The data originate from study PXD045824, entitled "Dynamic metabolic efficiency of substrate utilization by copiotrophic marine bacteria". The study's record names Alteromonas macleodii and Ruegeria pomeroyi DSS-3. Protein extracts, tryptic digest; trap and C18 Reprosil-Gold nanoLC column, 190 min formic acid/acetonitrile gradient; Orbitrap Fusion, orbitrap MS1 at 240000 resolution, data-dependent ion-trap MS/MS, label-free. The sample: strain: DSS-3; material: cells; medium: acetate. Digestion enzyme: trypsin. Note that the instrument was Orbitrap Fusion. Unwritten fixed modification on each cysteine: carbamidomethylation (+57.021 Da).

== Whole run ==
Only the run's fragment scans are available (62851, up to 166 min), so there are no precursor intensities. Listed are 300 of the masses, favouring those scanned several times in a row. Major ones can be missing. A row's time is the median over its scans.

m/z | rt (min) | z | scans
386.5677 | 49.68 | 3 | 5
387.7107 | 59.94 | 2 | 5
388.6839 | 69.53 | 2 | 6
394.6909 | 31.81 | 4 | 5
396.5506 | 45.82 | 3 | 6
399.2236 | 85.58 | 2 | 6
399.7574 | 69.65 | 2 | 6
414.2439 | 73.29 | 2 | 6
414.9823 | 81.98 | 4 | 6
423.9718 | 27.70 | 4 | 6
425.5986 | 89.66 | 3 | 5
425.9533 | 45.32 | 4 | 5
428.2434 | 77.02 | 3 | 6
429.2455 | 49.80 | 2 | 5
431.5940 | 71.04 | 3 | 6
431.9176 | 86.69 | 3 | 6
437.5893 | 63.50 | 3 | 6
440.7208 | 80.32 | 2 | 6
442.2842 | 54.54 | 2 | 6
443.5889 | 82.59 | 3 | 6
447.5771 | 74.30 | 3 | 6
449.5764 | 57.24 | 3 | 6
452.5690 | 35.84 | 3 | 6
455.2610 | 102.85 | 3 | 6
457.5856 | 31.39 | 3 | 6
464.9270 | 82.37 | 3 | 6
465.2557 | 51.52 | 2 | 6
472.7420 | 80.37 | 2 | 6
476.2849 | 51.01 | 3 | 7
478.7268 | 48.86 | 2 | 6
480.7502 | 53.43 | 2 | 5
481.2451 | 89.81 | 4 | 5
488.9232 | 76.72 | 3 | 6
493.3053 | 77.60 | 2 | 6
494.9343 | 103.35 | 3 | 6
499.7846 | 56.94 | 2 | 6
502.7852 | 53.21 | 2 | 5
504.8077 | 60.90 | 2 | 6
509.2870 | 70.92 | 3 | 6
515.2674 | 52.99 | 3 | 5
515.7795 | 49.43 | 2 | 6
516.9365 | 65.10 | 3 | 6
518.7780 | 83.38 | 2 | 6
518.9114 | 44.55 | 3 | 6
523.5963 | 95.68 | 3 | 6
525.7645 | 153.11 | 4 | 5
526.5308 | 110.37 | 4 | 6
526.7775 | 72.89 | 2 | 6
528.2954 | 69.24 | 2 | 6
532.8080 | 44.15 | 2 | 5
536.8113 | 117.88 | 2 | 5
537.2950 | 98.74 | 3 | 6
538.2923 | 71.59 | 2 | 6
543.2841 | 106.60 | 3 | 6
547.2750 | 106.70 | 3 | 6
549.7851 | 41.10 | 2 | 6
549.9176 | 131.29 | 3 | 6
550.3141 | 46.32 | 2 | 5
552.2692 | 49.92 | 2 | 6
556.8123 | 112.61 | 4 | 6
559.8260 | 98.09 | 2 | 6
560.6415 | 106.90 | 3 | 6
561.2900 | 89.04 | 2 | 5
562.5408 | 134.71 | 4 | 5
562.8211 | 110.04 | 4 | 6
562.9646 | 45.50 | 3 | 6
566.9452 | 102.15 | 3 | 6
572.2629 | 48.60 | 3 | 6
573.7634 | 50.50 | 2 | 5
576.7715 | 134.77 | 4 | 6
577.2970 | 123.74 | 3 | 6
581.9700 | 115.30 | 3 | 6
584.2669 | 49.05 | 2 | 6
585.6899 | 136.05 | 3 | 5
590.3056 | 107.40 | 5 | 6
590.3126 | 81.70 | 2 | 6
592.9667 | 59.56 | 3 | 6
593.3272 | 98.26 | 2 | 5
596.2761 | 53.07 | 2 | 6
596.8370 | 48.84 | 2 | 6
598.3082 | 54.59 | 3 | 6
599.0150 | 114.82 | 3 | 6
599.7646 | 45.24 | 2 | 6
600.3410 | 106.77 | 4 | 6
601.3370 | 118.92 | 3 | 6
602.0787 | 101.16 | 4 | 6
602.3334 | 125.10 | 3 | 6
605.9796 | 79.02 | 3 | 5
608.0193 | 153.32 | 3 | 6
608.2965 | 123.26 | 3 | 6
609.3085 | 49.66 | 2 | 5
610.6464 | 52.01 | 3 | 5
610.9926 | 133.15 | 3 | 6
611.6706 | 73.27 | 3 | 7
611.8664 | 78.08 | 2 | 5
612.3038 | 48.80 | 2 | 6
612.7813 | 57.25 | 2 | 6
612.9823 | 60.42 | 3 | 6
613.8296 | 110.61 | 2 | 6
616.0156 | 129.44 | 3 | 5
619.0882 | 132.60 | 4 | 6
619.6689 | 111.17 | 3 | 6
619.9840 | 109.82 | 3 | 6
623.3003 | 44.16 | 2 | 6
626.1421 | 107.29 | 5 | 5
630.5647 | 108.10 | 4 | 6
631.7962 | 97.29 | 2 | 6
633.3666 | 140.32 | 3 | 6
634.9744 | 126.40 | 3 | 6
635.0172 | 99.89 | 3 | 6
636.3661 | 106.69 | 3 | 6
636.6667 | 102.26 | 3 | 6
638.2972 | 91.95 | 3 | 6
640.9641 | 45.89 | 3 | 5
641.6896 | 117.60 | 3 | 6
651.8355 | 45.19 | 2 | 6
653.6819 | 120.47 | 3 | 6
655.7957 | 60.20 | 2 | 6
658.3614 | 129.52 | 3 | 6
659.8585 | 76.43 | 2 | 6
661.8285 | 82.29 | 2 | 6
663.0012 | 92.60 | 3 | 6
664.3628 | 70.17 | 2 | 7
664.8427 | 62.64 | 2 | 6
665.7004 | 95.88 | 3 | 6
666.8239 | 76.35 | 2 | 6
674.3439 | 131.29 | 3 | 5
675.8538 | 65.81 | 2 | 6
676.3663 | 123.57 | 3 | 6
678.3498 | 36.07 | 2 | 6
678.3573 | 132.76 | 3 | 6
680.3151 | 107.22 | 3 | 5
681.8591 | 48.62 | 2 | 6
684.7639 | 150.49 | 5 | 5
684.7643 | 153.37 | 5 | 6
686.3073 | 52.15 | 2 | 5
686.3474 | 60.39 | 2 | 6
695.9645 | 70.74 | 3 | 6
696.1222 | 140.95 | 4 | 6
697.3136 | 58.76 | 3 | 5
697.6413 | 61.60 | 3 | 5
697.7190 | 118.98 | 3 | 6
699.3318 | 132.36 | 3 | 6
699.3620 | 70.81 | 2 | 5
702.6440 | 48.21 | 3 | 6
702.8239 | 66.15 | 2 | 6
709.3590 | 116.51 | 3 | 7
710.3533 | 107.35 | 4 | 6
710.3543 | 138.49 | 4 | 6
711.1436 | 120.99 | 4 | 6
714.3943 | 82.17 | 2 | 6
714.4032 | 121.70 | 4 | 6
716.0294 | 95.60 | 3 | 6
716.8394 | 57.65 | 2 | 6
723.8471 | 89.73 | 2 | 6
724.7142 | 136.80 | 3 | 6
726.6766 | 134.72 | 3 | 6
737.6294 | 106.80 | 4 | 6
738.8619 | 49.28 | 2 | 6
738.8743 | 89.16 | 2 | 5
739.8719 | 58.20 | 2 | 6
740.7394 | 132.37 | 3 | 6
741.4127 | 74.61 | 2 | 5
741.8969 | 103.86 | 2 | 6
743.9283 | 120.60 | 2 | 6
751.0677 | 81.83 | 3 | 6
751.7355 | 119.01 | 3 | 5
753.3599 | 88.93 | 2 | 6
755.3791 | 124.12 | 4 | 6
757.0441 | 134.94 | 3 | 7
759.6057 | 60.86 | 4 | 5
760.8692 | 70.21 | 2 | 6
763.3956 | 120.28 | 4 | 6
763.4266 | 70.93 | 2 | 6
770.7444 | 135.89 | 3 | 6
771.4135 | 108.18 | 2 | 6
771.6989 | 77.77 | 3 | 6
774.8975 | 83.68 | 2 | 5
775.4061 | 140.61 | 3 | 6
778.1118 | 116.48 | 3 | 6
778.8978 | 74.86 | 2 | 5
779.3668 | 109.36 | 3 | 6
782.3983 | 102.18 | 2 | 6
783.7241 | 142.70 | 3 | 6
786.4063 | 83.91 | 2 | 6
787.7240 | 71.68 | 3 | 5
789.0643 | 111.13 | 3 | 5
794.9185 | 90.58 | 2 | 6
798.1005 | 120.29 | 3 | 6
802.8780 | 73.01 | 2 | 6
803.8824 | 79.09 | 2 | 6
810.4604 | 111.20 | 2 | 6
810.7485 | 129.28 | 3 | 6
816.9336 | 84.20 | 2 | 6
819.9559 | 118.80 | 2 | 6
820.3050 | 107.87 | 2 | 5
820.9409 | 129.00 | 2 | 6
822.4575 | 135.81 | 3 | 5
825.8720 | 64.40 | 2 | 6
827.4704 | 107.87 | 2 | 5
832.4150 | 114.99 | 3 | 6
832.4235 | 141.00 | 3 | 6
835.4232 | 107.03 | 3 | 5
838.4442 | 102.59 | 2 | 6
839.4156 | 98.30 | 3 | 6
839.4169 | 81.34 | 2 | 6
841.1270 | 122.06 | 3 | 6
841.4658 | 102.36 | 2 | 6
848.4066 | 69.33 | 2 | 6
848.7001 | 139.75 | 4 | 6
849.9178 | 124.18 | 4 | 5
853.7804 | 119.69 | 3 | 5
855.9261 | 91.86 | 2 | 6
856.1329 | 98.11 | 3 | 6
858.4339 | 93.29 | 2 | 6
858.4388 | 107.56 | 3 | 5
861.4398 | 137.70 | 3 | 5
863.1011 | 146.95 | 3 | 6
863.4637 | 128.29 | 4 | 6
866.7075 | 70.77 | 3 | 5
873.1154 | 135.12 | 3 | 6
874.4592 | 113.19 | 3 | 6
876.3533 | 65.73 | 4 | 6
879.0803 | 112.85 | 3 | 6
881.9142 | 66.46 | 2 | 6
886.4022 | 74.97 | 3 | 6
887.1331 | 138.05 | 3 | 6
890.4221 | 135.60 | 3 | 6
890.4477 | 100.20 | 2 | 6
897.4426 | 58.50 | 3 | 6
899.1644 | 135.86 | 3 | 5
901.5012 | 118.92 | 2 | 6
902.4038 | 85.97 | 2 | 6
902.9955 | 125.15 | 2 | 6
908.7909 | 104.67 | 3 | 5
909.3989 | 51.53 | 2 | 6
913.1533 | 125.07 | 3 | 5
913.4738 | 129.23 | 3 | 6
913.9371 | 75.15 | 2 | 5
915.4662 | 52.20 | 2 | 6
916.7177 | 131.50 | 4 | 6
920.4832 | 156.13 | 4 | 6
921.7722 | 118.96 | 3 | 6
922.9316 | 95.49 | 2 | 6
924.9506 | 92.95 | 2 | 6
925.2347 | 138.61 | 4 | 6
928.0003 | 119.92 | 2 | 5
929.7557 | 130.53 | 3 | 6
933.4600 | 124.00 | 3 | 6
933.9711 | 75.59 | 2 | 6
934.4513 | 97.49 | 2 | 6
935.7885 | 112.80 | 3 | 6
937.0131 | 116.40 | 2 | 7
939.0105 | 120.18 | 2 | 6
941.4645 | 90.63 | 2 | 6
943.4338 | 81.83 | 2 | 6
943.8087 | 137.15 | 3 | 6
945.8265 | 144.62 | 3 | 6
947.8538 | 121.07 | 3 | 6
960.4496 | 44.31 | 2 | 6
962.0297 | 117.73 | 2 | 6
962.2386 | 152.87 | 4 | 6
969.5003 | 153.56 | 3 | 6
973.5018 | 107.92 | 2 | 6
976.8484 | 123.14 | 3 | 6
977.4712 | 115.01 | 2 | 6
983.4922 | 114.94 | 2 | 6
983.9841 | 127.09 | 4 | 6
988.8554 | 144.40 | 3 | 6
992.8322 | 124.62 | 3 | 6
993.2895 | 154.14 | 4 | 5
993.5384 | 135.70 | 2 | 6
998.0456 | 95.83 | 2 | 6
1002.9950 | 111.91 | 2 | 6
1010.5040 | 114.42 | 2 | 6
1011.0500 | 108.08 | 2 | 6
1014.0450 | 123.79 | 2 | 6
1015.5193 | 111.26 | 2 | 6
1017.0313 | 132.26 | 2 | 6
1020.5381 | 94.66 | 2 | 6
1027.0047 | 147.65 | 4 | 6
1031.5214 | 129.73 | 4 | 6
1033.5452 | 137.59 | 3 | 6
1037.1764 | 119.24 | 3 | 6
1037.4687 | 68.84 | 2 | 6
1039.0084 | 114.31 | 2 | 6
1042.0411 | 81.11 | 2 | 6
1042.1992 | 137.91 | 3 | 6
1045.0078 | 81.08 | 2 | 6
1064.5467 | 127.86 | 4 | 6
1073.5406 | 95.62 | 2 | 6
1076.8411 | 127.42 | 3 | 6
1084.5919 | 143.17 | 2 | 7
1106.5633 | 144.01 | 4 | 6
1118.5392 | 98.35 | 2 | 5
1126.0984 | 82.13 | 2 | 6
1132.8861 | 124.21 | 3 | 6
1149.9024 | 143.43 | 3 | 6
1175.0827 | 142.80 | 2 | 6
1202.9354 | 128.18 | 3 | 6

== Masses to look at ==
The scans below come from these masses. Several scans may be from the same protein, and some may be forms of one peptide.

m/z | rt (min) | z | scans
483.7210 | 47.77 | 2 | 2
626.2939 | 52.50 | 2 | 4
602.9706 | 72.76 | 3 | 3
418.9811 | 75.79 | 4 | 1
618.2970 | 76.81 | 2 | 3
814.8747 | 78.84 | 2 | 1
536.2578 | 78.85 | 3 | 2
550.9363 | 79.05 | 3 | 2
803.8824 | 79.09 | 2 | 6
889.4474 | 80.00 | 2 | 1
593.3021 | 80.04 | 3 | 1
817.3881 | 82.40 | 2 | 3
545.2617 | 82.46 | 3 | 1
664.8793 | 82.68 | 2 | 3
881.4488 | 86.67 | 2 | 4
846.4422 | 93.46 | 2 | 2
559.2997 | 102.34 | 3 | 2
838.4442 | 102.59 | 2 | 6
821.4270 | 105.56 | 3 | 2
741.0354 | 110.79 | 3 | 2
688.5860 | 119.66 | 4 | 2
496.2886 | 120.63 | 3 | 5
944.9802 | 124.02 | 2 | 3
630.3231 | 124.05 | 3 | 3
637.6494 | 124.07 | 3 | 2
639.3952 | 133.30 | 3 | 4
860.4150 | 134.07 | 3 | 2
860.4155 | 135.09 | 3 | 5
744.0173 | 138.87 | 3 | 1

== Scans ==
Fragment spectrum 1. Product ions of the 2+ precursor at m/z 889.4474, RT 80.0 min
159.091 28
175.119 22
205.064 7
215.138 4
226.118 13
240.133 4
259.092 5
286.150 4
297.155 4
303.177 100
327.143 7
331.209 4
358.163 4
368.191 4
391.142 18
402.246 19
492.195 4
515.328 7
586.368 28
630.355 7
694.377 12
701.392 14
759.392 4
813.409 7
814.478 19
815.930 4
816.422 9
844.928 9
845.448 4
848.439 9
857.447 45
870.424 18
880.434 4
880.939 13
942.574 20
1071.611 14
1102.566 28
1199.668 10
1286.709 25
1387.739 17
Peak annotations:
175.119  y1 +R
303.177  y2 +Q
402.246  y3 +V
515.328  y4 +I
586.368  y5 +A
701.392  y6 +D
814.478  y7 +L
942.574  y8 +K
1071.611  y9 +E
1199.668  y10 +Q
1286.709  y11 +S
1387.739  y12 +T
694.377  y12(2+)
815.930  y14(2+) +GW
205.064  b2 +M(ox)G
391.142  b3 +W
492.195  b4 +T
286.150  y2-NH3
327.143  b3-CH4SO
857.447  p-CH4SO(2+)
880.434  p-H2O(2+)
880.939  p-NH3(2+)
159.091  immonium W
Best candidate: M(ox)GWTSQEKLDAIVQR, probability 99%
Source protein: Malate dehydrogenase (mdh, Q5LXE1)

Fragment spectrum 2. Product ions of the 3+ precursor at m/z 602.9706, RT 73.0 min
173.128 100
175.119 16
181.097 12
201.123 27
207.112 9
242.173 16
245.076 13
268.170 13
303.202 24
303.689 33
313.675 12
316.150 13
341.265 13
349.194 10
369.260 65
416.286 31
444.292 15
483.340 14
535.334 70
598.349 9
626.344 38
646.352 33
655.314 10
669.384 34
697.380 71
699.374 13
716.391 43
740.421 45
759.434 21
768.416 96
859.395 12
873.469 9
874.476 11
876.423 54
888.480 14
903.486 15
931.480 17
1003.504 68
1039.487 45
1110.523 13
Peak annotations:
303.202  y3 +GVK
416.286  y4 +L
716.391  y7 +NGE
876.423  y8 +C
1039.487  y9 +Y
1110.523  y10 +A
369.260  b3 +RVL
626.344  b5 +PC
313.675  b5(2+)
697.380  b6 +A
349.194  b6(2+)
768.416  b7 +A
931.480  b8 +Y
859.395  y8-NH3
341.265  a3
598.349  a5
669.384  a6
740.421  a7
903.486  a8
Best candidate: RVLPCAAYCNGELGVK, probability 99%
Source protein: Malate dehydrogenase (mdh, Q5LXE1)

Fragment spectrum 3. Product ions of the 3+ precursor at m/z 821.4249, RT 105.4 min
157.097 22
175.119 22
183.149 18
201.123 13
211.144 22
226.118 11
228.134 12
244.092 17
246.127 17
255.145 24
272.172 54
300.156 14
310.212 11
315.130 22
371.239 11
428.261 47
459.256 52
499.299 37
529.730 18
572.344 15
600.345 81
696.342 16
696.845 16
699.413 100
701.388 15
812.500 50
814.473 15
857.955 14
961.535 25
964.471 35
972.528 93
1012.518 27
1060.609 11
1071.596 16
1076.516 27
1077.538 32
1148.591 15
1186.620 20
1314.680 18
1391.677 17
Peak annotations:
175.119  y1 +R
272.172  y2 +P
371.239  y3 +V
428.261  y4 +G
499.299  y5 +A
600.345  y6 +T
699.413  y7 +V
812.500  y8 +I
972.528  y9 +C
1071.596  y10 +V
1186.620  y11 +D
1314.680  y13 +GA
964.471  b9
1148.591  b11 +IA
1391.677  b14 +GAD
696.342  b14(2+)
255.145  y2-NH3
157.097  int GV
201.123  int VT
228.134  int AGV
244.092  int GAD
300.156  int ADI
315.130  int AGAD
696.845  b14(2+) M+1
Best candidate: LKGTQSYADIAGADVCIVTAGVPR, probability 99%
Source protein: Malate dehydrogenase (mdh, Q5LXE1)

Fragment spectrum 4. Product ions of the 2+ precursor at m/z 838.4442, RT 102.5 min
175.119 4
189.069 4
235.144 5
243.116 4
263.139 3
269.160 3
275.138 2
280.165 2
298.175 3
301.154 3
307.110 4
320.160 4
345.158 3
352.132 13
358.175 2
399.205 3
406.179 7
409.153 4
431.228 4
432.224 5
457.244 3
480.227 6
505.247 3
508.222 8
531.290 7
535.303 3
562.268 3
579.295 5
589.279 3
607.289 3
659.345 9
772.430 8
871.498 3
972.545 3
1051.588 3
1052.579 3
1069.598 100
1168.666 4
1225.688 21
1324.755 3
Peak annotations:
175.119  y1 +R
531.290  y5
659.345  y7 +GA
772.430  y8 +I
871.498  y9 +V
972.545  y10 +T
1069.598  y11 +P
535.303  y11(2+)
1168.666  y12 +V
1225.688  y13 +G
1324.755  y14 +V
189.069  b2 +GM
352.132  b3 +Y
508.222  b5 +VG
607.289  b6 +V
457.244  y4-NH3
1051.588  y11-H2O
1052.579  y11-NH3
589.279  b6-H2O
480.227  a5
579.295  a6
235.144  int YV-CO
263.139  int YV
280.165  int VPT-H2O
298.175  int VPT
320.160  int YVG
Best candidate: GMYVGVPTVIGAGGIER, probability 99%
Source protein: Malate dehydrogenase (mdh, Q5LXE1)

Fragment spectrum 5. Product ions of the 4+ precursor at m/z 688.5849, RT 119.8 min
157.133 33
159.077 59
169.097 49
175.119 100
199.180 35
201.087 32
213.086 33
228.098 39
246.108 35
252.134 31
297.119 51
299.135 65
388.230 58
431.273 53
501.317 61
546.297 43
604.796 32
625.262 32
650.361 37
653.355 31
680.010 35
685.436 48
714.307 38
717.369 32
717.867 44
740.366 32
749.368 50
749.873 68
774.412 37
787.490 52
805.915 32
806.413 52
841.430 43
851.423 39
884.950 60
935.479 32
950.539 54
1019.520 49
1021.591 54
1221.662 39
Peak annotations:
175.119  y1 +R
431.273  y3 +QK
546.297  y4 +D
787.490  y6 +LK
950.539  y7 +Y
1021.591  y8 +A
1221.662  y10 +AE
749.368  y12(2+) +EM(ox)
805.915  y13(2+) +I
841.430  y14(2+) +A
884.950  y15(2+) +S
935.479  y16(2+) +T
1019.520  y18(2+) +PA
680.010  y18(3+)
159.077  b2 +TG
246.108  b3 +S
714.307  b7
717.369  y12-CH4SO(2+)
740.366  y12-H2O(2+)
228.098  b3-H2O
299.135  b4-H2O
625.262  b6-H2O
169.097  int AP
201.087  int AE
717.867  y12-CH4SO(2+) M+1
749.873  y12(2+) M+1
806.413  y13(2+) M+1
Best candidate: TGSAYYAPATSAIEM(ox)AEAYLKDQKR, probability 99%
Source protein: Malate dehydrogenase (mdh, Q5LXE1)

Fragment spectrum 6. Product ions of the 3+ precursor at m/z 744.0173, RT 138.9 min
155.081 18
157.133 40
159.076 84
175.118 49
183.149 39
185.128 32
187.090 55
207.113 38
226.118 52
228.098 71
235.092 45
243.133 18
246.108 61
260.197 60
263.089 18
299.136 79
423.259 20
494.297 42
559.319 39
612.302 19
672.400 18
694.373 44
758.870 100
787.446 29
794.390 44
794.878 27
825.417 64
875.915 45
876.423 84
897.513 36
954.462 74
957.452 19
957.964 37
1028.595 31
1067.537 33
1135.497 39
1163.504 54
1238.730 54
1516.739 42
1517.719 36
Peak annotations: none made
Best candidate: unassigned

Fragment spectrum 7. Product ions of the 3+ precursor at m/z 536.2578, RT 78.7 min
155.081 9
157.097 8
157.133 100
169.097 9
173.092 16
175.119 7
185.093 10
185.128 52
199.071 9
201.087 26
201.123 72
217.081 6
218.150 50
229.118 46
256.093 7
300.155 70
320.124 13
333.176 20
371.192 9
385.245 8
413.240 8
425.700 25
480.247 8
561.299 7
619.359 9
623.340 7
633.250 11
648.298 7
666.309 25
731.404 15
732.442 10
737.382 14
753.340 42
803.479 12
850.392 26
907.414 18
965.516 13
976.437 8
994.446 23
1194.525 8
Peak annotations:
218.150  y2 +AK
333.176  y3 +D
480.247  y4 +F
666.309  y6 +EG
753.340  y7 +S
850.392  y8 +P
425.700  y8(2+)
907.414  y9 +G
994.446  y10 +S
1194.525  y12 +AE
185.128  b2 +AL
300.155  b3 +D
413.240  b4 +I
201.123  y2-NH3
648.298  y6-H2O
976.437  y10-H2O
157.133  a2
385.245  a4
155.081  int GP
157.097  int PS-CO
173.092  int AE-CO
185.093  int PS
199.071  int ES-H2O
201.087  int AE
217.081  int ES
229.118  int LD
320.124  int GFD
633.250  int PSEGFD
Best candidate: ALDIAESGPSEGFDAK, probability 99%
Source protein: Malate dehydrogenase (mdh, Q5LXE1)

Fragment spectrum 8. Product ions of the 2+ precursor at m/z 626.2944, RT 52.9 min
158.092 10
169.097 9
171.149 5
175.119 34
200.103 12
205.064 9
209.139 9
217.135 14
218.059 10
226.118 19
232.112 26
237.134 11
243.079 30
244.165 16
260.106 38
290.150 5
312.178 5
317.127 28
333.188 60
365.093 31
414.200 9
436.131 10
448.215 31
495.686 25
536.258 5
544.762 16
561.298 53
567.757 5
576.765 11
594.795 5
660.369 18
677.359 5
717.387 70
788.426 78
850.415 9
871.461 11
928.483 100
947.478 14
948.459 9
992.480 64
Peak annotations:
175.119  y1 +R
333.188  y3 +SA
448.215  y4 +D
561.298  y5 +L
660.369  y6 +V
717.387  y7 +G
788.426  y8 +A
992.480  y10 +GM(ox)
576.765  y11(2+) +C
260.106  b2 +VC
317.127  b3 +G
158.092  y1-NH3
871.461  y9-CH4SO
928.483  y10-CH4SO
544.762  y11-CH4SO(2+)
567.757  y11-H2O(2+)
232.112  a2
205.064  int GM(ox)
218.059  int CG
365.093  int CGM(ox)
436.131  int CGM(ox)A
Best candidate: VCGM(ox)AGVLDSAR, probability 99%
Source protein: Malate dehydrogenase (mdh, Q5LXE1)

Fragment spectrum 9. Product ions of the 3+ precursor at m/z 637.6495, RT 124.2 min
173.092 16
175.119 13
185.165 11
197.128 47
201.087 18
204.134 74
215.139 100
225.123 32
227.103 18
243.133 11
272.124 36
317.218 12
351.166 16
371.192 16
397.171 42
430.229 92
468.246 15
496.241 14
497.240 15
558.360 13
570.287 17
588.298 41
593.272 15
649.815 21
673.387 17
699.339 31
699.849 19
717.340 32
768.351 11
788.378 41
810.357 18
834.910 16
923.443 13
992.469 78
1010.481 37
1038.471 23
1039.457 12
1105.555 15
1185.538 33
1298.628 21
Peak annotations:
204.134  y2 +GK
430.229  y4 +PE
588.298  y6 +GT
717.340  y7 +E
788.378  y8 +A
1038.471  y10 +D(na)I
1185.538  y11 +F
593.272  y11(2+)
1298.628  y12 +L
649.815  y12(2+)
834.910  y16(2+)
243.133  b2 +EL
1010.481  b9
570.287  y6-H2O
225.123  b2-H2O
397.171  b4-H2O
496.241  b5-H2O
992.469  b9-H2O
1105.555  b10-H2O
215.139  a2
173.092  int AE-CO
201.087  int AE
227.103  int PE
272.124  int GDV
371.192  int GDVV
497.240  int VLFD(na)
Best candidate: ELGDVVLFDIAEGTPEGK plus a sodium ion in place of a proton (+21.982 Da), site not determined, probability 90%
Source protein: Malate dehydrogenase (mdh, Q5LXE1)

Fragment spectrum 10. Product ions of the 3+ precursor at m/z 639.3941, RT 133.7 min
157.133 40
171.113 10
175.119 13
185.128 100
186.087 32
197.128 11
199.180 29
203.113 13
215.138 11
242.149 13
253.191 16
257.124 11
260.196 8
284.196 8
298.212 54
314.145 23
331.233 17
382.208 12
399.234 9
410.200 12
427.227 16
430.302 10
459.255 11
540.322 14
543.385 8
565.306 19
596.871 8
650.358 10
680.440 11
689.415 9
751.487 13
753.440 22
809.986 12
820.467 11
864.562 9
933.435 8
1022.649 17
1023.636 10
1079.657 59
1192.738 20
Peak annotations:
260.196  y2 +LK
331.233  y3 +A
430.302  y4 +V
543.385  y5 +L
680.440  y6 +H
751.487  y7 +A
864.562  y8 +L
1022.649  y10 +GT
1079.657  y11 +G
540.322  y11(2+)
1192.738  y12 +I
596.871  y12(2+)
689.415  y14(2+) +GQ
753.440  y16(2+) +GA
809.986  y17(2+) +I
185.128  b2 +IA
298.212  b3 +L
820.467  b18-NH3(2+)
157.133  a2
171.113  int IG
186.087  int GQ
197.128  int TL-H2O
215.138  int TL
242.149  int QI
257.124  int AGQ
284.196  int LIG
314.145  int GAGQ
Best candidate: IALIGAGQIGGTLAHLVALK, probability 99%
Source protein: Malate dehydrogenase (mdh, Q5LXE1)

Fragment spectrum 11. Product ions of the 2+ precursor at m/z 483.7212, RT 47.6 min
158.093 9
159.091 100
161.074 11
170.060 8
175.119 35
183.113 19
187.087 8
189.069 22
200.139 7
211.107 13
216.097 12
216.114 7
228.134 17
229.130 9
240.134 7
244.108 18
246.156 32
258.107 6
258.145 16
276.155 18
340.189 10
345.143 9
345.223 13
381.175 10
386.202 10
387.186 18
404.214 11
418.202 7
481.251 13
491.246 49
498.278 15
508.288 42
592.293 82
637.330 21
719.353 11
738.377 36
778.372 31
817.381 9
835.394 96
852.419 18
Peak annotations:
276.155  y2 +EK
404.214  y3 +Q
491.246  y4 +S
592.293  y5 +T
778.372  y6 +W
835.394  y7 +G
418.202  y7(2+)
189.069  b2 +MG
258.145  y2-H2O
386.202  y3-H2O
387.186  y3-NH3
381.175  y6-NH3(2+)
817.381  y7-H2O
161.074  a2
216.097  int SQ
216.114  int GW-CO
244.108  int GW
258.107  int QE
345.143  int SQE
159.091  immonium W
Best candidate: MGWTSQEK, probability 99%
Source protein: Malate dehydrogenase (mdh, Q5LXE1)
Another precursor seems to contribute: LNTEYVAR [z=2] - y1 175.119, b2 228.134, y2 246.156, y3 345.223, y4 508.288, y5 637.330, y6 738.377, y7 852.419

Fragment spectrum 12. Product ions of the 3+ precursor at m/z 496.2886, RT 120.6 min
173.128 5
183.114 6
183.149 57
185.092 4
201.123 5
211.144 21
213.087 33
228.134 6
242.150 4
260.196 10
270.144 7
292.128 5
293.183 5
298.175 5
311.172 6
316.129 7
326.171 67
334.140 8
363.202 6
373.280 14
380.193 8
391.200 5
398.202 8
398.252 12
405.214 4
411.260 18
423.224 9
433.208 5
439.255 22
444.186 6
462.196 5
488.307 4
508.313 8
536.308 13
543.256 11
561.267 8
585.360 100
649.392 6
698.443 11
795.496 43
Peak annotations:
260.196  y2 +IK
373.280  y3 +L
488.307  y4 +D
585.360  y5 +P
293.183  y5(2+)
698.443  y6 +L
795.496  y7 +P
398.252  y7(2+)
334.140  b3-H2O
433.208  b4-H2O
561.267  b6-H2O
228.134  int VAG
242.150  int AGI
326.171  int LPD
423.224  int PLPD
439.255  int LPDL
536.308  int PLPDL
649.392  int PLPDLI
Best candidate: YSTVAGIPLPDLIK, probability 90%
Source protein: Malate dehydrogenase (mdh, Q5LXE1)

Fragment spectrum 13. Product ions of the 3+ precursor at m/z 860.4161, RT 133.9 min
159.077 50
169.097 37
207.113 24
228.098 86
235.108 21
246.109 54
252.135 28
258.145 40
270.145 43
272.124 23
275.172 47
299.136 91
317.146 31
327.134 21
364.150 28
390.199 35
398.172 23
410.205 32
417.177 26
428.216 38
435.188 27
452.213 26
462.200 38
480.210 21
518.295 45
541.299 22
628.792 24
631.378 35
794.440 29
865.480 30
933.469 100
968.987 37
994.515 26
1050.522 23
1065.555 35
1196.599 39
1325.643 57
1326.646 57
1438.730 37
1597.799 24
Relative to scan 5, this peptide measures about 172.08 Da lighter. Recurring here: scan 5's b2 and b3. Moved by the same mass, divided by the ion's charge: that scan's y18(2+) to 933.469 (y17(2+) here).
Peak annotations:
275.172  y2 +QK
390.199  y3 +D
518.295  y4 +K
631.378  y5 +L
794.440  y6 +Y
865.480  y7 +A
994.515  y8 +E
1065.555  y9 +A
1196.599  y10 +M
1325.643  y11 +E
1438.730  y12 +I
933.469  y17(2+)
968.987  y18(2+) +A
1050.522  y19(2+) +Y
159.077  b2 +TG
246.109  b3 +S
317.146  b4 +A
480.210  b5 +Y
258.145  y2-NH3
228.098  b3-H2O
299.136  b4-H2O
462.200  b5-H2O
452.213  a5
169.097  int AP
207.113  int AY-CO
235.108  int AY
252.135  int PAT-H2O
270.145  int PAT
272.124  int AEA
327.134  int YY
364.150  int EAY
398.172  int AYY
428.216  int PATSA
435.188  int AEAY
541.299  int PATSAI
1326.646  y11 M+1
Best candidate: TGSAYYAPATSAIEMAEAYLKDQK, probability 99%
Source protein: Malate dehydrogenase (mdh, Q5LXE1)

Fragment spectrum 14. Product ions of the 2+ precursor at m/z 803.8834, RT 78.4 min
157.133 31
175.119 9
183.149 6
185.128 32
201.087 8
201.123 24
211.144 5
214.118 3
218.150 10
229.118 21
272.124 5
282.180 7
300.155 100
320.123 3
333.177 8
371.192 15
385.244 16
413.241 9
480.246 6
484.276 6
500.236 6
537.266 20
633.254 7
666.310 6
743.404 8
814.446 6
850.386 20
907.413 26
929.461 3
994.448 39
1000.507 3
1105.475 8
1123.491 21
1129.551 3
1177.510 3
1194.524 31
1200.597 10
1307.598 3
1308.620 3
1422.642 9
Same neutral mass as scan 7, at another charge and at about the same time. The peaks in common include that scan's y2, y3, y4, y6, y8, y9, y10 and y12.
Peak annotations:
218.150  y2 +AK
333.177  y3 +D
480.246  y4 +F
537.266  y5 +G
666.310  y6 +E
850.386  y8 +PS
907.413  y9 +G
994.448  y10 +S
1123.491  y11 +E
1194.524  y12 +A
1307.598  y13 +I
1422.642  y14 +D
185.128  b2 +AL
300.155  b3 +D
413.241  b4 +I
484.276  b5 +A
201.123  y2-NH3
1105.475  y11-H2O
1177.510  y12-NH3
157.133  a2
385.244  a4
201.087  int AE
229.118  int LD
320.123  int GFD
633.254  int PSEGFD
Best candidate: ALDIAESGPSEGFDAK, probability 99%
Source protein: Malate dehydrogenase (mdh, Q5LXE1)

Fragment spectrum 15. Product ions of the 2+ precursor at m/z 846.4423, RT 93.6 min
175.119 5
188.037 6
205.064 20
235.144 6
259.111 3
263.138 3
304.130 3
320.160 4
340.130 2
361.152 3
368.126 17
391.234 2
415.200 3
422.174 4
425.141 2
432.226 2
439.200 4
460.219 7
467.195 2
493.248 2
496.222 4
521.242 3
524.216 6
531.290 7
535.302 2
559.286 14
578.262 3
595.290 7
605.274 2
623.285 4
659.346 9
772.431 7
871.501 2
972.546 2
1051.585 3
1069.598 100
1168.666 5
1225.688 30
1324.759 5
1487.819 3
Relative to scan 4, this peptide measures about 16.00 Da heavier. The peaks in common include that scan's y8, y9, y10, y11, y11(2+), y12, y13 and y14. Moved by the same mass: scan 4's b2 to 205.064, b3 to 368.126, b5 to 524.216, b6 to 623.285.
Peak annotations:
175.119  y1 +R
531.290  y5
659.346  y7 +GA
772.431  y8 +I
871.501  y9 +V
972.546  y10 +T
1069.598  y11 +P
535.302  y11(2+)
1168.666  y12 +V
1225.688  y13 +G
1324.759  y14 +V
1487.819  y15 +Y
205.064  b2 +GM(ox)
368.126  b3 +Y
467.195  b4 +V
524.216  b5 +G
623.285  b6 +V
1051.585  y11-H2O
304.130  b3-CH4SO
460.219  b5-CH4SO
559.286  b6-CH4SO
605.274  b6-H2O
340.130  a3
439.200  a4
496.222  a5
595.290  a6
235.144  int YV-CO
263.138  int YV
320.160  int YVG
Best candidate: GM(ox)YVGVPTVIGAGGIER, probability 99%
Source protein: Malate dehydrogenase (mdh, Q5LXE1)

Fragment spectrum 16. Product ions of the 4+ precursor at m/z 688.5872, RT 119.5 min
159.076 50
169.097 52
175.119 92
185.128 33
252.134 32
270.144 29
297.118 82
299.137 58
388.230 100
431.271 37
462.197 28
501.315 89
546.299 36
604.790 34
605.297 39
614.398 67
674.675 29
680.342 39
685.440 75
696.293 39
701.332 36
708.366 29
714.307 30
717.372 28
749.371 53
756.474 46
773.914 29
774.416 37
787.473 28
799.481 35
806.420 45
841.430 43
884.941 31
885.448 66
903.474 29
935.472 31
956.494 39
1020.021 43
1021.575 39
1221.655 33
The same precursor as scan 5 and at about the same time. The peaks in common include scan 5's y4, y6, y8, y10, y12(2+), y14(2+), y15(2+) and y16(2+).
Peak annotations:
175.119  y1 +R
431.271  y3 +QK
546.299  y4 +D
787.473  y6 +LK
1021.575  y8 +AY
1221.655  y10 +AE
749.371  y12(2+) +EM(ox)
841.430  y14(2+) +AI
884.941  y15(2+) +S
935.472  y16(2+) +T
159.076  b2 +TG
714.307  b7
717.372  y12-CH4SO(2+)
903.474  y16-CH4SO(2+)
299.137  b4-H2O
462.197  b5-H2O
696.293  b7-H2O
252.134  int PAT-H2O
270.144  int PAT
Best candidate: TGSAYYAPATSAIEM(ox)AEAYLKDQKR, probability 99%
Source protein: Malate dehydrogenase (mdh, Q5LXE1)

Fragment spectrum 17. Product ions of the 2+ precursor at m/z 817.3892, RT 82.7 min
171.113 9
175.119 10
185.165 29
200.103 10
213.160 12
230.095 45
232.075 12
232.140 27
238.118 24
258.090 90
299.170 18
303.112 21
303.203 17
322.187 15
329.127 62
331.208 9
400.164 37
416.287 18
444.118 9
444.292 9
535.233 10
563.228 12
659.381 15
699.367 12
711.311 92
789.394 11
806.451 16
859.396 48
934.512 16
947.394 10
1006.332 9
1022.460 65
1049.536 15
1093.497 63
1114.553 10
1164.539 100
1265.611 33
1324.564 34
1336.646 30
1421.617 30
Peak annotations:
303.203  y3 +GVK
416.287  y4 +L
699.367  y7 +N(-nh3)GE
859.396  y8 +C
1022.460  y9 +Y
1093.497  y10 +A
1164.539  y11 +A
1324.564  y12 +C
1421.617  y13 +P
711.311  y13(2+)
213.160  b2 +VL
185.165  a2
171.113  int LG
230.095  int PC-CO
232.075  int CA
258.090  int PC
303.112  int CAA
329.127  int PCA
400.164  int PCAA
444.118  int CN(-nh3)GE
563.228  int PCAAY
Best candidate: VLPCAAYCN(-nh3)GELGVK, probability 70%
Source protein: Malate dehydrogenase (mdh, Q5LXE1), if the peptide is right

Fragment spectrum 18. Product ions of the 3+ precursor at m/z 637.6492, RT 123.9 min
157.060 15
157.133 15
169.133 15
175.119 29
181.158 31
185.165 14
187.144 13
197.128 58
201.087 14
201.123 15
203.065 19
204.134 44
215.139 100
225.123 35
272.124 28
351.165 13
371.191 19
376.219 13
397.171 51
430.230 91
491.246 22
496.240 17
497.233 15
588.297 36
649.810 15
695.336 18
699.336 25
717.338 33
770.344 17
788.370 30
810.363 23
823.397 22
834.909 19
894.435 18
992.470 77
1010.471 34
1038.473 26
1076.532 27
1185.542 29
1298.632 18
Peak annotations: none made
Best candidate: unknown

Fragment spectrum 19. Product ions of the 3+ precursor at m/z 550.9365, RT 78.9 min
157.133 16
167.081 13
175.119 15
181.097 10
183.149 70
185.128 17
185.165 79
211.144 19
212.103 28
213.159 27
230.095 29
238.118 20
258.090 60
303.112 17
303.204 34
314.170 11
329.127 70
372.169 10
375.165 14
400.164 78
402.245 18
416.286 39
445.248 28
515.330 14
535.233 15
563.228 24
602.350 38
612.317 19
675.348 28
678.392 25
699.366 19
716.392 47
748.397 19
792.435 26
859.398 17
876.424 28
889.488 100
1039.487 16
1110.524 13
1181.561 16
Relative to scan 2, this peptide measures about 156.10 Da lighter. The peaks in common include scan 2's y3, y4, y7, y8, y9 and y10. Shifted by that mass: scan 2's b3 to 213.159 (b2 here), b7 to 612.317 (b6 here).
Peak annotations:
303.204  y3 +GVK
416.286  y4 +L
602.350  y6 +GE
716.392  y7 +N
876.424  y8 +C
1039.487  y9 +Y
1110.524  y10 +A
1181.561  y11 +A
213.159  b2 +VL
612.317  b6
699.366  y7-NH3
859.398  y8-NH3
185.165  a2
303.112  int CAA
329.127  int PCA
400.164  int PCAA
563.228  int PCAAY
Best candidate: VLPCAAYCNGELGVK, probability 99%
Source protein: Malate dehydrogenase (mdh, Q5LXE1)

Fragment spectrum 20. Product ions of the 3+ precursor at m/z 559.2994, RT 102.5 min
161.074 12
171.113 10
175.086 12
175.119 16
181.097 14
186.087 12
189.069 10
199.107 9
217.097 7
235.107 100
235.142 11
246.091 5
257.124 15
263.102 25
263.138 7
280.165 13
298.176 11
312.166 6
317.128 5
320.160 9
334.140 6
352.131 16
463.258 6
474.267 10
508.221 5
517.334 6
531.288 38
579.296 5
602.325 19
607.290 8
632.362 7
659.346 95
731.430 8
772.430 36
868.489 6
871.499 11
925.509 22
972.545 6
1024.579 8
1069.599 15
The same neutral mass as scan 4, in a different charge state and at about the same time. The peaks in common include scan 4's b6, y1, y5, y7, y8, y9, y10 and y11.
Peak annotations:
175.119  y1 +R
474.267  y4 +GIE
531.288  y5 +G
602.325  y6 +A
659.346  y7 +G
772.430  y8 +I
871.499  y9 +V
972.545  y10 +T
1069.599  y11 +P
189.069  b2 +GM
352.131  b3 +Y
508.221  b5 +VG
607.290  b6 +V
161.074  a2
579.296  a6
171.113  int IG
181.097  int PT-H2O
186.087  int GAG
199.107  int PT
235.142  int YV-CO
263.138  int YV
280.165  int VPT-H2O
298.176  int VPT
320.160  int YVG
Best candidate: GMYVGVPTVIGAGGIER, probability 99%
Source protein: Malate dehydrogenase (mdh, Q5LXE1)
Another precursor seems to contribute: DFAANMVGHVDLSGIK [z=3] - b2 263.102, b3 334.140, y5 517.334, y6 632.362, y7 731.430, y8 868.489, y9 925.509, y10 1024.579

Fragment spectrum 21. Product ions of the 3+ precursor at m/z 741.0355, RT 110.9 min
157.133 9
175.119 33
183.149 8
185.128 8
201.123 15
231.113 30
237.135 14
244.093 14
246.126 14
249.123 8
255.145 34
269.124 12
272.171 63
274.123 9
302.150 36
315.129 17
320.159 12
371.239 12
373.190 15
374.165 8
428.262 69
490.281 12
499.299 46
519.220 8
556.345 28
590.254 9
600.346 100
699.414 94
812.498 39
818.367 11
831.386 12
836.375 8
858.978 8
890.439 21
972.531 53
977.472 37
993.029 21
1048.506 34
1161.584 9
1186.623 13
Compared with scan 3, the neutral mass is about 241.17 Da lighter. Shared peaks include that scan's y3, y4, y5, y6, y7, y8, y9 and y11.
Peak annotations:
175.119  y1 +R
272.171  y2 +P
371.239  y3 +V
428.262  y4 +G
499.299  y5 +A
600.346  y6 +T
699.414  y7 +V
812.498  y8 +I
972.531  y9 +C
1186.623  y11 +DV
374.165  b4
836.375  b8
255.145  y2-NH3
269.124  b3-H2O
519.220  b5-H2O
590.254  b6-H2O
818.367  b8-H2O
157.133  int IA-CO
185.128  int IA
201.123  int VT
244.093  int GAD
246.126  int CI-CO
274.123  int CI
315.129  int AGAD
373.190  int VCI
Best candidate: GTQSYADIAGADVCIVTAGVPR, probability 99%
Source protein: Malate dehydrogenase (mdh, Q5LXE1)
Another precursor seems to contribute: FTALASGEVDMLAR [z=2] - b2 249.123, b3 320.159, y4 490.281, y8 890.439, y9 977.472, y10 1048.506

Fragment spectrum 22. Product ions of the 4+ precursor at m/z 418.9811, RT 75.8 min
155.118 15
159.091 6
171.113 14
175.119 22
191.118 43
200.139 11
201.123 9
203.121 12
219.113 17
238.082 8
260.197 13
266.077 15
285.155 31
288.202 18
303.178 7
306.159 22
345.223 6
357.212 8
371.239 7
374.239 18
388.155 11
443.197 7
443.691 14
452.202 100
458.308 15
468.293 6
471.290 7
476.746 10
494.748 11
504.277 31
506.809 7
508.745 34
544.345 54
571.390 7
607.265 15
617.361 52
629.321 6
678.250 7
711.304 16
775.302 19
Peak annotations:
260.197  y2 +LK
374.239  y3 +N
544.345  y5 +GI
452.202  b8(2+)
508.745  b9(2+) +L
357.212  y3-NH3
443.197  b8-H2O(2+)
443.691  b8-NH3(2+)
285.155  int GIN
Best candidate: KPGM(ox)SRDDLLGINLK, probability 90%
Source protein: Malate dehydrogenase (mdh, Q5LXE1)

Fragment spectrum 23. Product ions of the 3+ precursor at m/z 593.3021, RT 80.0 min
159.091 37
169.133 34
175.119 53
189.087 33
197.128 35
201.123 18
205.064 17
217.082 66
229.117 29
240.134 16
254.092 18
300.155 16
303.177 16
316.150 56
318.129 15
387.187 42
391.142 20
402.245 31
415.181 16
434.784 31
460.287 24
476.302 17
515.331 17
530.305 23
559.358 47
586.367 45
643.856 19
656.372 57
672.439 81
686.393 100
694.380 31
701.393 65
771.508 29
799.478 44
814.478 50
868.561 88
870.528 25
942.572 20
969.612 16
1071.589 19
The same neutral mass as scan 1, in a different charge state and at about the same time. Recurring here: that scan's y2, y3, y4, y5, y6, y7, y8 and y12(2+).
Peak annotations:
175.119  y1 +R
303.177  y2 +Q
402.245  y3 +V
515.331  y4 +I
586.367  y5 +A
701.393  y6 +D
814.478  y7 +L
942.572  y8 +K
643.856  y11(2+) +SQE
694.380  y12(2+) +T
205.064  b2 +M(ox)G
391.142  b3 +W
300.155  int LDA
159.091  immonium W
Best candidate: M(ox)GWTSQEKLDAIVQR, probability 99%
Source protein: Malate dehydrogenase (mdh, Q5LXE1)
Another precursor seems to contribute: SETPVIVLTAR [z=2] - b2 217.082, b3 318.129, b4 415.181, y4 460.287, y5 559.358, y6 672.439, y7 771.508, y8 868.561, y9 969.612

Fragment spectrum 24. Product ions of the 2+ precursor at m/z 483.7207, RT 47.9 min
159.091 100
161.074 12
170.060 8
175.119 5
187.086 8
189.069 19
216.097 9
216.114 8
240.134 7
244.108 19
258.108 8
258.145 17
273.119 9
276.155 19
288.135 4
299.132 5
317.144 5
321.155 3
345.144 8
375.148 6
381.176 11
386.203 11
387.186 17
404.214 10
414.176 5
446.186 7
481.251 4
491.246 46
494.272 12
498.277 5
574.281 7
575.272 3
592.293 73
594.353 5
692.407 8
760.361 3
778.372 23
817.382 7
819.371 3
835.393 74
Same precursor as scan 11 and at about the same time. Shared peaks include scan 11's b2, y2, y3, y4, y5, y6 and y7.
Peak annotations:
276.155  y2 +EK
404.214  y3 +Q
491.246  y4 +S
592.293  y5 +T
778.372  y6 +W
835.393  y7 +G
189.069  b2 +MG
375.148  b3 +W
258.145  y2-H2O
386.203  y3-H2O
387.186  y3-NH3
574.281  y5-H2O
575.272  y5-NH3
288.135  y5-NH3(2+)
760.361  y6-H2O
381.176  y6-NH3(2+)
817.382  y7-H2O
161.074  a2
216.097  int SQ
216.114  int GW-CO
244.108  int GW
258.108  int QE
299.132  int TSQ-H2O
317.144  int TSQ
446.186  int TSQE
159.091  immonium W
Best candidate: MGWTSQEK, probability 99%
Source protein: Malate dehydrogenase (mdh, Q5LXE1)

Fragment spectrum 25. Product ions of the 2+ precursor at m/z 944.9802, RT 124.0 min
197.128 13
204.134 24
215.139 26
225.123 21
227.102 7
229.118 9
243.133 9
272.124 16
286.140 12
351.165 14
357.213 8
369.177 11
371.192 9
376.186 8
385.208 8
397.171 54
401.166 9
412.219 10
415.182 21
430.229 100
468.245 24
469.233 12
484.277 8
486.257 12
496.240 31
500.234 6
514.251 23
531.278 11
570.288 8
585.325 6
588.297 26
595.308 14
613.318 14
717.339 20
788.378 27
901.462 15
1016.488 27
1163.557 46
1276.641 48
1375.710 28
Against scan 9, the neutral mass is about 21.98 Da lighter. The peaks in common include that scan's b2, y2, y4, y6, y7 and y8. Shifted by that mass: scan 9's y10 to 1016.488, y11 to 1163.557, y12 to 1276.641.
Peak annotations:
204.134  y2 +GK
430.229  y4 +PE
531.278  y5 +T
588.297  y6 +G
717.339  y7 +E
788.378  y8 +A
901.462  y9 +I
1016.488  y10 +D
1163.557  y11 +F
1276.641  y12 +L
1375.710  y13 +V
243.133  b2 +EL
415.182  b4 +GD
514.251  b5 +V
613.318  b6 +V
412.219  y4-H2O
570.288  y6-H2O
500.234  y10-NH3(2+)
225.123  b2-H2O
397.171  b4-H2O
496.240  b5-H2O
595.308  b6-H2O
215.139  a2
486.257  a5
585.325  a6
227.102  int PE
229.118  int DI
272.124  int GDV
286.140  int LGD
371.192  int GDVV
376.186  int LFD
385.208  int LGDV
Best candidate: ELGDVVLFDIAEGTPEGK, probability 99%
Source protein: Malate dehydrogenase (mdh, Q5LXE1)

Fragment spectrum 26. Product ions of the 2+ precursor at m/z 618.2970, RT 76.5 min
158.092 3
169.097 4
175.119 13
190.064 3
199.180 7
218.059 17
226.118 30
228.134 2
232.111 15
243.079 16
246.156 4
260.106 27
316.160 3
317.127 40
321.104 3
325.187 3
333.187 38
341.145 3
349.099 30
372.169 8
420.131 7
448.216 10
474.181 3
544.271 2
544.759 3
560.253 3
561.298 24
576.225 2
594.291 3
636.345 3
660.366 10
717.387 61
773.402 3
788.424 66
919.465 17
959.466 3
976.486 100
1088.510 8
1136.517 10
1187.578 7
Relative to scan 8, this peptide measures about 15.99 Da lighter. Recurring here: that scan's b3, y1, y3, y4, y5, y6, y7 and y8. Shifted by that mass: that scan's y10 to 976.486.
Peak annotations:
175.119  y1 +R
246.156  y2 +A
333.187  y3 +S
448.216  y4 +D
561.298  y5 +L
660.366  y6 +V
717.387  y7 +G
788.424  y8 +A
919.465  y9 +M
976.486  y10 +G
1136.517  y11 +C
260.106  b2 +VC
317.127  b3 +G
576.225  b6 +MAG
158.092  y1-NH3
316.160  y3-NH3
544.271  y5-NH3
959.466  y10-NH3
560.253  y11-NH3(2+)
232.111  a2
190.064  int CG-CO
218.059  int CG
228.134  int AGV
349.099  int CGM
Best candidate: VCGMAGVLDSAR, probability 99%
Source protein: Malate dehydrogenase (mdh, Q5LXE1)
Another precursor seems to contribute: ILDPQVVGEEHYQVAR [z=3] - y5 636.345, y6 773.402, y9 1088.510, y10 1187.578

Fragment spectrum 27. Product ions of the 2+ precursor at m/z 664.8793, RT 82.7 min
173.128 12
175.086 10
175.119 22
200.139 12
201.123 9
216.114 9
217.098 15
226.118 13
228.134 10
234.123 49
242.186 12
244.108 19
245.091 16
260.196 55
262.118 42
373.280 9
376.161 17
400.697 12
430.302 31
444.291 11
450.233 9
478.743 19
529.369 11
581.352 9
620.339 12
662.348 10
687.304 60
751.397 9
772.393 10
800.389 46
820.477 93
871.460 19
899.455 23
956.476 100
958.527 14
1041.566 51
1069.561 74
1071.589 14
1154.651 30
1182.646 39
Peak annotations:
260.196  y2 +LK
373.280  y3 +L
430.302  y4 +G
529.369  y5 +V
687.304  b7
800.389  b8 +I
400.697  b8(2+)
899.455  b9 +V
450.233  b9(2+)
956.476  b10 +G
478.743  b10(2+)
1069.561  b11 +L
1182.646  b12 +L
242.186  y2-H2O
772.393  a8
871.460  a9
1041.566  a11
1154.651  a12
Best candidate: TRDGGAEIVGLLK, probability 99%
Source protein: Malate dehydrogenase (mdh, Q5LXE1)

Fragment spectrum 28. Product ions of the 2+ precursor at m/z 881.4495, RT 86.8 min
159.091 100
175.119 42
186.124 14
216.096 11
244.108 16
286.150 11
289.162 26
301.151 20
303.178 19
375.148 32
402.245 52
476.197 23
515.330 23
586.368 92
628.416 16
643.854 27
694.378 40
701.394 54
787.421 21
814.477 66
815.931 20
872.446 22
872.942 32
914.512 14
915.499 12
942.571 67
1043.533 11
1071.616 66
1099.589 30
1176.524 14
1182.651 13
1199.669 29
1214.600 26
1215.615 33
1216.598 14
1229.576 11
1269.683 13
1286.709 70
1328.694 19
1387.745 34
Relative to scan 1, the neutral mass is about 16.00 Da lighter. Shared peaks include that scan's y7, y8, y9, y10, y11, y12, y12(2+) and y14(2+). Shifted by that mass: that scan's b3 to 375.148, b4 to 476.197.
Peak annotations:
175.119  y1 +R
303.178  y2 +Q
402.245  y3 +V
515.330  y4 +I
586.368  y5 +A
701.394  y6 +D
814.477  y7 +L
942.571  y8 +K
1071.616  y9 +E
1199.669  y10 +Q
1286.709  y11 +S
643.854  y11(2+)
1387.745  y12 +T
694.378  y12(2+)
787.421  y13(2+) +W
815.931  y14(2+) +G
375.148  b3 +MGW
476.197  b4 +T
1176.524  b10
286.150  y2-NH3
1182.651  y10-NH3
1269.683  y11-NH3
872.446  p-H2O(2+)
872.942  p-NH3(2+)
216.096  int SQ
244.108  int GW
159.091  immonium W
Best candidate: MGWTSQEKLDAIVQR, probability 99%
Source protein: Malate dehydrogenase (mdh, Q5LXE1)
Another precursor seems to contribute: GKDMLDGGAGNDLLIGGR [z=2] - b2 186.124, y3 289.162, b3 301.151, y6 628.416, y12 1099.589

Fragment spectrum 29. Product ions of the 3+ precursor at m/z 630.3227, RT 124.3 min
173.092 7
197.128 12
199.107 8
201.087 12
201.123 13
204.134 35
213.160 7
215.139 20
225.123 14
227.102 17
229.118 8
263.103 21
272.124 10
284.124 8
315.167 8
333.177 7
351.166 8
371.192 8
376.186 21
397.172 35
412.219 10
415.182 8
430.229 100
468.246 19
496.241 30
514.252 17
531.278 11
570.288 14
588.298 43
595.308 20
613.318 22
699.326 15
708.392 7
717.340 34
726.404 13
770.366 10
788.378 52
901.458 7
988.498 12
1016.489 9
Same neutral mass as scan 25, at another charge and at about the same time. Shared peaks include that scan's y2, y4, y5, y6, y7, y8, y9 and y10.
Peak annotations:
204.134  y2 +GK
333.177  y3 +E
430.229  y4 +P
531.278  y5 +T
588.298  y6 +G
717.340  y7 +E
788.378  y8 +A
901.458  y9 +I
1016.489  y10 +D
415.182  b4
514.252  b5 +V
613.318  b6 +V
726.404  b7 +L
988.498  b9 +FD
315.167  y3-H2O
412.219  y4-H2O
570.288  y6-H2O
699.326  y7-H2O
770.366  y8-H2O
225.123  b2-H2O
397.172  b4-H2O
496.241  b5-H2O
595.308  b6-H2O
708.392  b7-H2O
215.139  a2
173.092  int AE-CO
199.107  int TP
201.087  int AE
201.123  int DI-CO
213.160  int VL
227.102  int PE
229.118  int DI
263.103  int FD
272.124  int GDV
284.124  int PEG
371.192  int GDVV
376.186  int LFD
Best candidate: ELGDVVLFDIAEGTPEGK, probability 99%
Source protein: Malate dehydrogenase (mdh, Q5LXE1)

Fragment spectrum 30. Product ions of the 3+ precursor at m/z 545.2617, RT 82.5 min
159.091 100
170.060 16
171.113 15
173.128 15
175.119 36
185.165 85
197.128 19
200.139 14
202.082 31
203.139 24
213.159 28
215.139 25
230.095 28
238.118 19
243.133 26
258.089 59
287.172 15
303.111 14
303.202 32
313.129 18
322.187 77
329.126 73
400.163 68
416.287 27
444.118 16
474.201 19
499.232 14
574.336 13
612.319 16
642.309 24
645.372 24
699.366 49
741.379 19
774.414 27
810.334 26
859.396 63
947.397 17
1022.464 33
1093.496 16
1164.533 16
Against scan 19, the neutral mass is about 17.02 Da lighter. Recurring here: scan 19's b2, b6, y3 and y4. Moved by the same mass: that scan's y7 to 699.366, y8 to 859.396, y9 to 1022.464, y10 to 1093.496, y11 to 1164.533.
Peak annotations:
303.202  y3 +GVK
416.287  y4 +L
699.366  y7 +N(-nh3)GE
859.396  y8 +C
1022.464  y9 +Y
1093.496  y10 +A
1164.533  y11 +A
213.159  b2 +VL
612.319  b6
185.165  a2
303.111  int CAA
329.126  int PCA
400.163  int PCAA
444.118  int CN(-nh3)GE
Best candidate: VLPCAAYCN(-nh3)GELGVK, probability 70%
Source protein: Malate dehydrogenase (mdh, Q5LXE1), if the peptide is right

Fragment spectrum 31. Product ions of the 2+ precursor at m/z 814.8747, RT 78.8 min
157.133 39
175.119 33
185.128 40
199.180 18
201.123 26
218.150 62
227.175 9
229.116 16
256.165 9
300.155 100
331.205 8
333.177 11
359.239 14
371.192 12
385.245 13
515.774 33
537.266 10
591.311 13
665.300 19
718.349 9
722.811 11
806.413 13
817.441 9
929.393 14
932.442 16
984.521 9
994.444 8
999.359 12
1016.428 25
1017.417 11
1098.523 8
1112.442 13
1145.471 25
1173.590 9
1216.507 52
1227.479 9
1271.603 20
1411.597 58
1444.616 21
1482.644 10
Compared with scan 14, the neutral mass is about 21.98 Da heavier. The peaks in common include scan 14's b2, b3, y2, y3, y5 and y10. Moved by the same mass: scan 14's y11 to 1145.471, y12 to 1216.507, y14 to 1444.616.
Peak annotations:
218.150  y2 +AK
333.177  y3 +D
537.266  y5 +GF
994.444  y10
1145.471  y11 +E(na)
1216.507  y12 +A
665.300  y13(2+) +I
1444.616  y14 +D
722.811  y14(2+)
185.128  b2 +AL
300.155  b3 +D
1411.597  b14
1482.644  b15 +A
201.123  y2-NH3
157.133  a2
229.116  int LD
Best candidate: ALDIAESGPSEGFDAK with a sodium ion in place of a proton (+21.982 Da) (unlocalised), probability 90%
Source protein: Malate dehydrogenase (mdh, Q5LXE1)

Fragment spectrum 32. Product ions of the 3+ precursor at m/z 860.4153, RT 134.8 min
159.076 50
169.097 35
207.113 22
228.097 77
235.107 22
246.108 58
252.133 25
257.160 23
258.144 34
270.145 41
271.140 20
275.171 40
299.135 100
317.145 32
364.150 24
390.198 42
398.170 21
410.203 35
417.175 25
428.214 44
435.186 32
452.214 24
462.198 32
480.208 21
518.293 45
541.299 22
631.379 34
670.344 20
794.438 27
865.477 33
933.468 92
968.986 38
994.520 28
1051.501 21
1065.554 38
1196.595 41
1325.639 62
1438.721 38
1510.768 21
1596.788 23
The same precursor as scan 13. Shared peaks include scan 13's y7, y8, y9, y10, y11, y12, y17(2+) and y18(2+).
Peak annotations:
275.171  y2 +QK
390.198  y3 +D
518.293  y4 +K
631.379  y5 +L
794.438  y6 +Y
865.477  y7 +A
994.520  y8 +E
1065.554  y9 +A
1196.595  y10 +M
1325.639  y11 +E
1438.721  y12 +I
1596.788  y14 +SA
933.468  y17(2+) +PAT
968.986  y18(2+) +A
159.076  b2 +TG
246.108  b3 +S
317.145  b4 +A
480.208  b5 +Y
257.160  y2-H2O
258.144  y2-NH3
228.097  b3-H2O
299.135  b4-H2O
462.198  b5-H2O
452.214  a5
169.097  int AP
207.113  int AY-CO
235.107  int AY
252.133  int PAT-H2O
270.145  int PAT
364.150  int EAY
398.170  int AYY
428.214  int PATSA
435.186  int AEAY
541.299  int PATSAI
Best candidate: TGSAYYAPATSAIEMAEAYLKDQK, probability 99%
Source protein: Malate dehydrogenase (mdh, Q5LXE1)

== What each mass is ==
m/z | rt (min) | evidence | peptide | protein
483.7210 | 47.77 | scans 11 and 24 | MGWTSQEK | mdh
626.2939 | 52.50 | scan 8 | VCGM(ox)AGVLDSAR | mdh
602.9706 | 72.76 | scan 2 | RVLPCAAYCNGELGVK | mdh
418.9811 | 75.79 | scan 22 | KPGM(ox)SRDDLLGINLK | mdh
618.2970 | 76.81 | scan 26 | VCGMAGVLDSAR | mdh
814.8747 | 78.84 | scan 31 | ALDIAESGPSEGFDAK, carrying a sodium ion in place of a proton (+21.982 Da) at an undetermined site | mdh
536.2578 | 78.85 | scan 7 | ALDIAESGPSEGFDAK | mdh
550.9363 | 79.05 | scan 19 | VLPCAAYCNGELGVK | mdh
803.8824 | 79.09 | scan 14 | ALDIAESGPSEGFDAK | mdh
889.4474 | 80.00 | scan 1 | M(ox)GWTSQEKLDAIVQR | mdh
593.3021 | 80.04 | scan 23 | M(ox)GWTSQEKLDAIVQR | mdh
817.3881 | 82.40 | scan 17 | VLPCAAYCN(-nh3)GELGVK (uncertain) | mdh, if the peptide is right
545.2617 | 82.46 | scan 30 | VLPCAAYCN(-nh3)GELGVK (uncertain) | mdh, if the peptide is right
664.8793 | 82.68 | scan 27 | TRDGGAEIVGLLK | mdh
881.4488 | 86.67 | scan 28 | MGWTSQEKLDAIVQR | mdh
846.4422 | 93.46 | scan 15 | GM(ox)YVGVPTVIGAGGIER | mdh
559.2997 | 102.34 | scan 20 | GMYVGVPTVIGAGGIER | mdh
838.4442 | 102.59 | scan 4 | GMYVGVPTVIGAGGIER | mdh
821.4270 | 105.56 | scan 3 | LKGTQSYADIAGADVCIVTAGVPR | mdh
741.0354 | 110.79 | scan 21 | GTQSYADIAGADVCIVTAGVPR | mdh
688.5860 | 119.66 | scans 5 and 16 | TGSAYYAPATSAIEM(ox)AEAYLKDQKR | mdh
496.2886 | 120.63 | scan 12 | YSTVAGIPLPDLIK | mdh
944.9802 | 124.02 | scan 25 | ELGDVVLFDIAEGTPEGK | mdh
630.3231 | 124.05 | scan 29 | ELGDVVLFDIAEGTPEGK | mdh
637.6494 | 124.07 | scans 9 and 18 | ELGDVVLFDIAEGTPEGK with a sodium ion in place of a proton (+21.982 Da); the site is not settled | mdh
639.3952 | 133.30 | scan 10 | IALIGAGQIGGTLAHLVALK | mdh
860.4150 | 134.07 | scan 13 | TGSAYYAPATSAIEMAEAYLKDQK | mdh
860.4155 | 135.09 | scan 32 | TGSAYYAPATSAIEMAEAYLKDQK | mdh
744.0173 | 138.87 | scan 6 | unlabelled | -

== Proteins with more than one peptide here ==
- Scans 1, 2, 3, 4, 5, 7, 8, 9, 10, 11, 12, 13, 14, 15, 16, 19, 20, 21, 22, 23, 24, 25, 26, 27, 28, 29, 31 and 32: 16 peptides of Malate dehydrogenase (mdh, Q5LXE1). These scans cover residues 6-98, 141-152 and 186-284 of its 320 residues. Scans 17 and 30 may belong here too.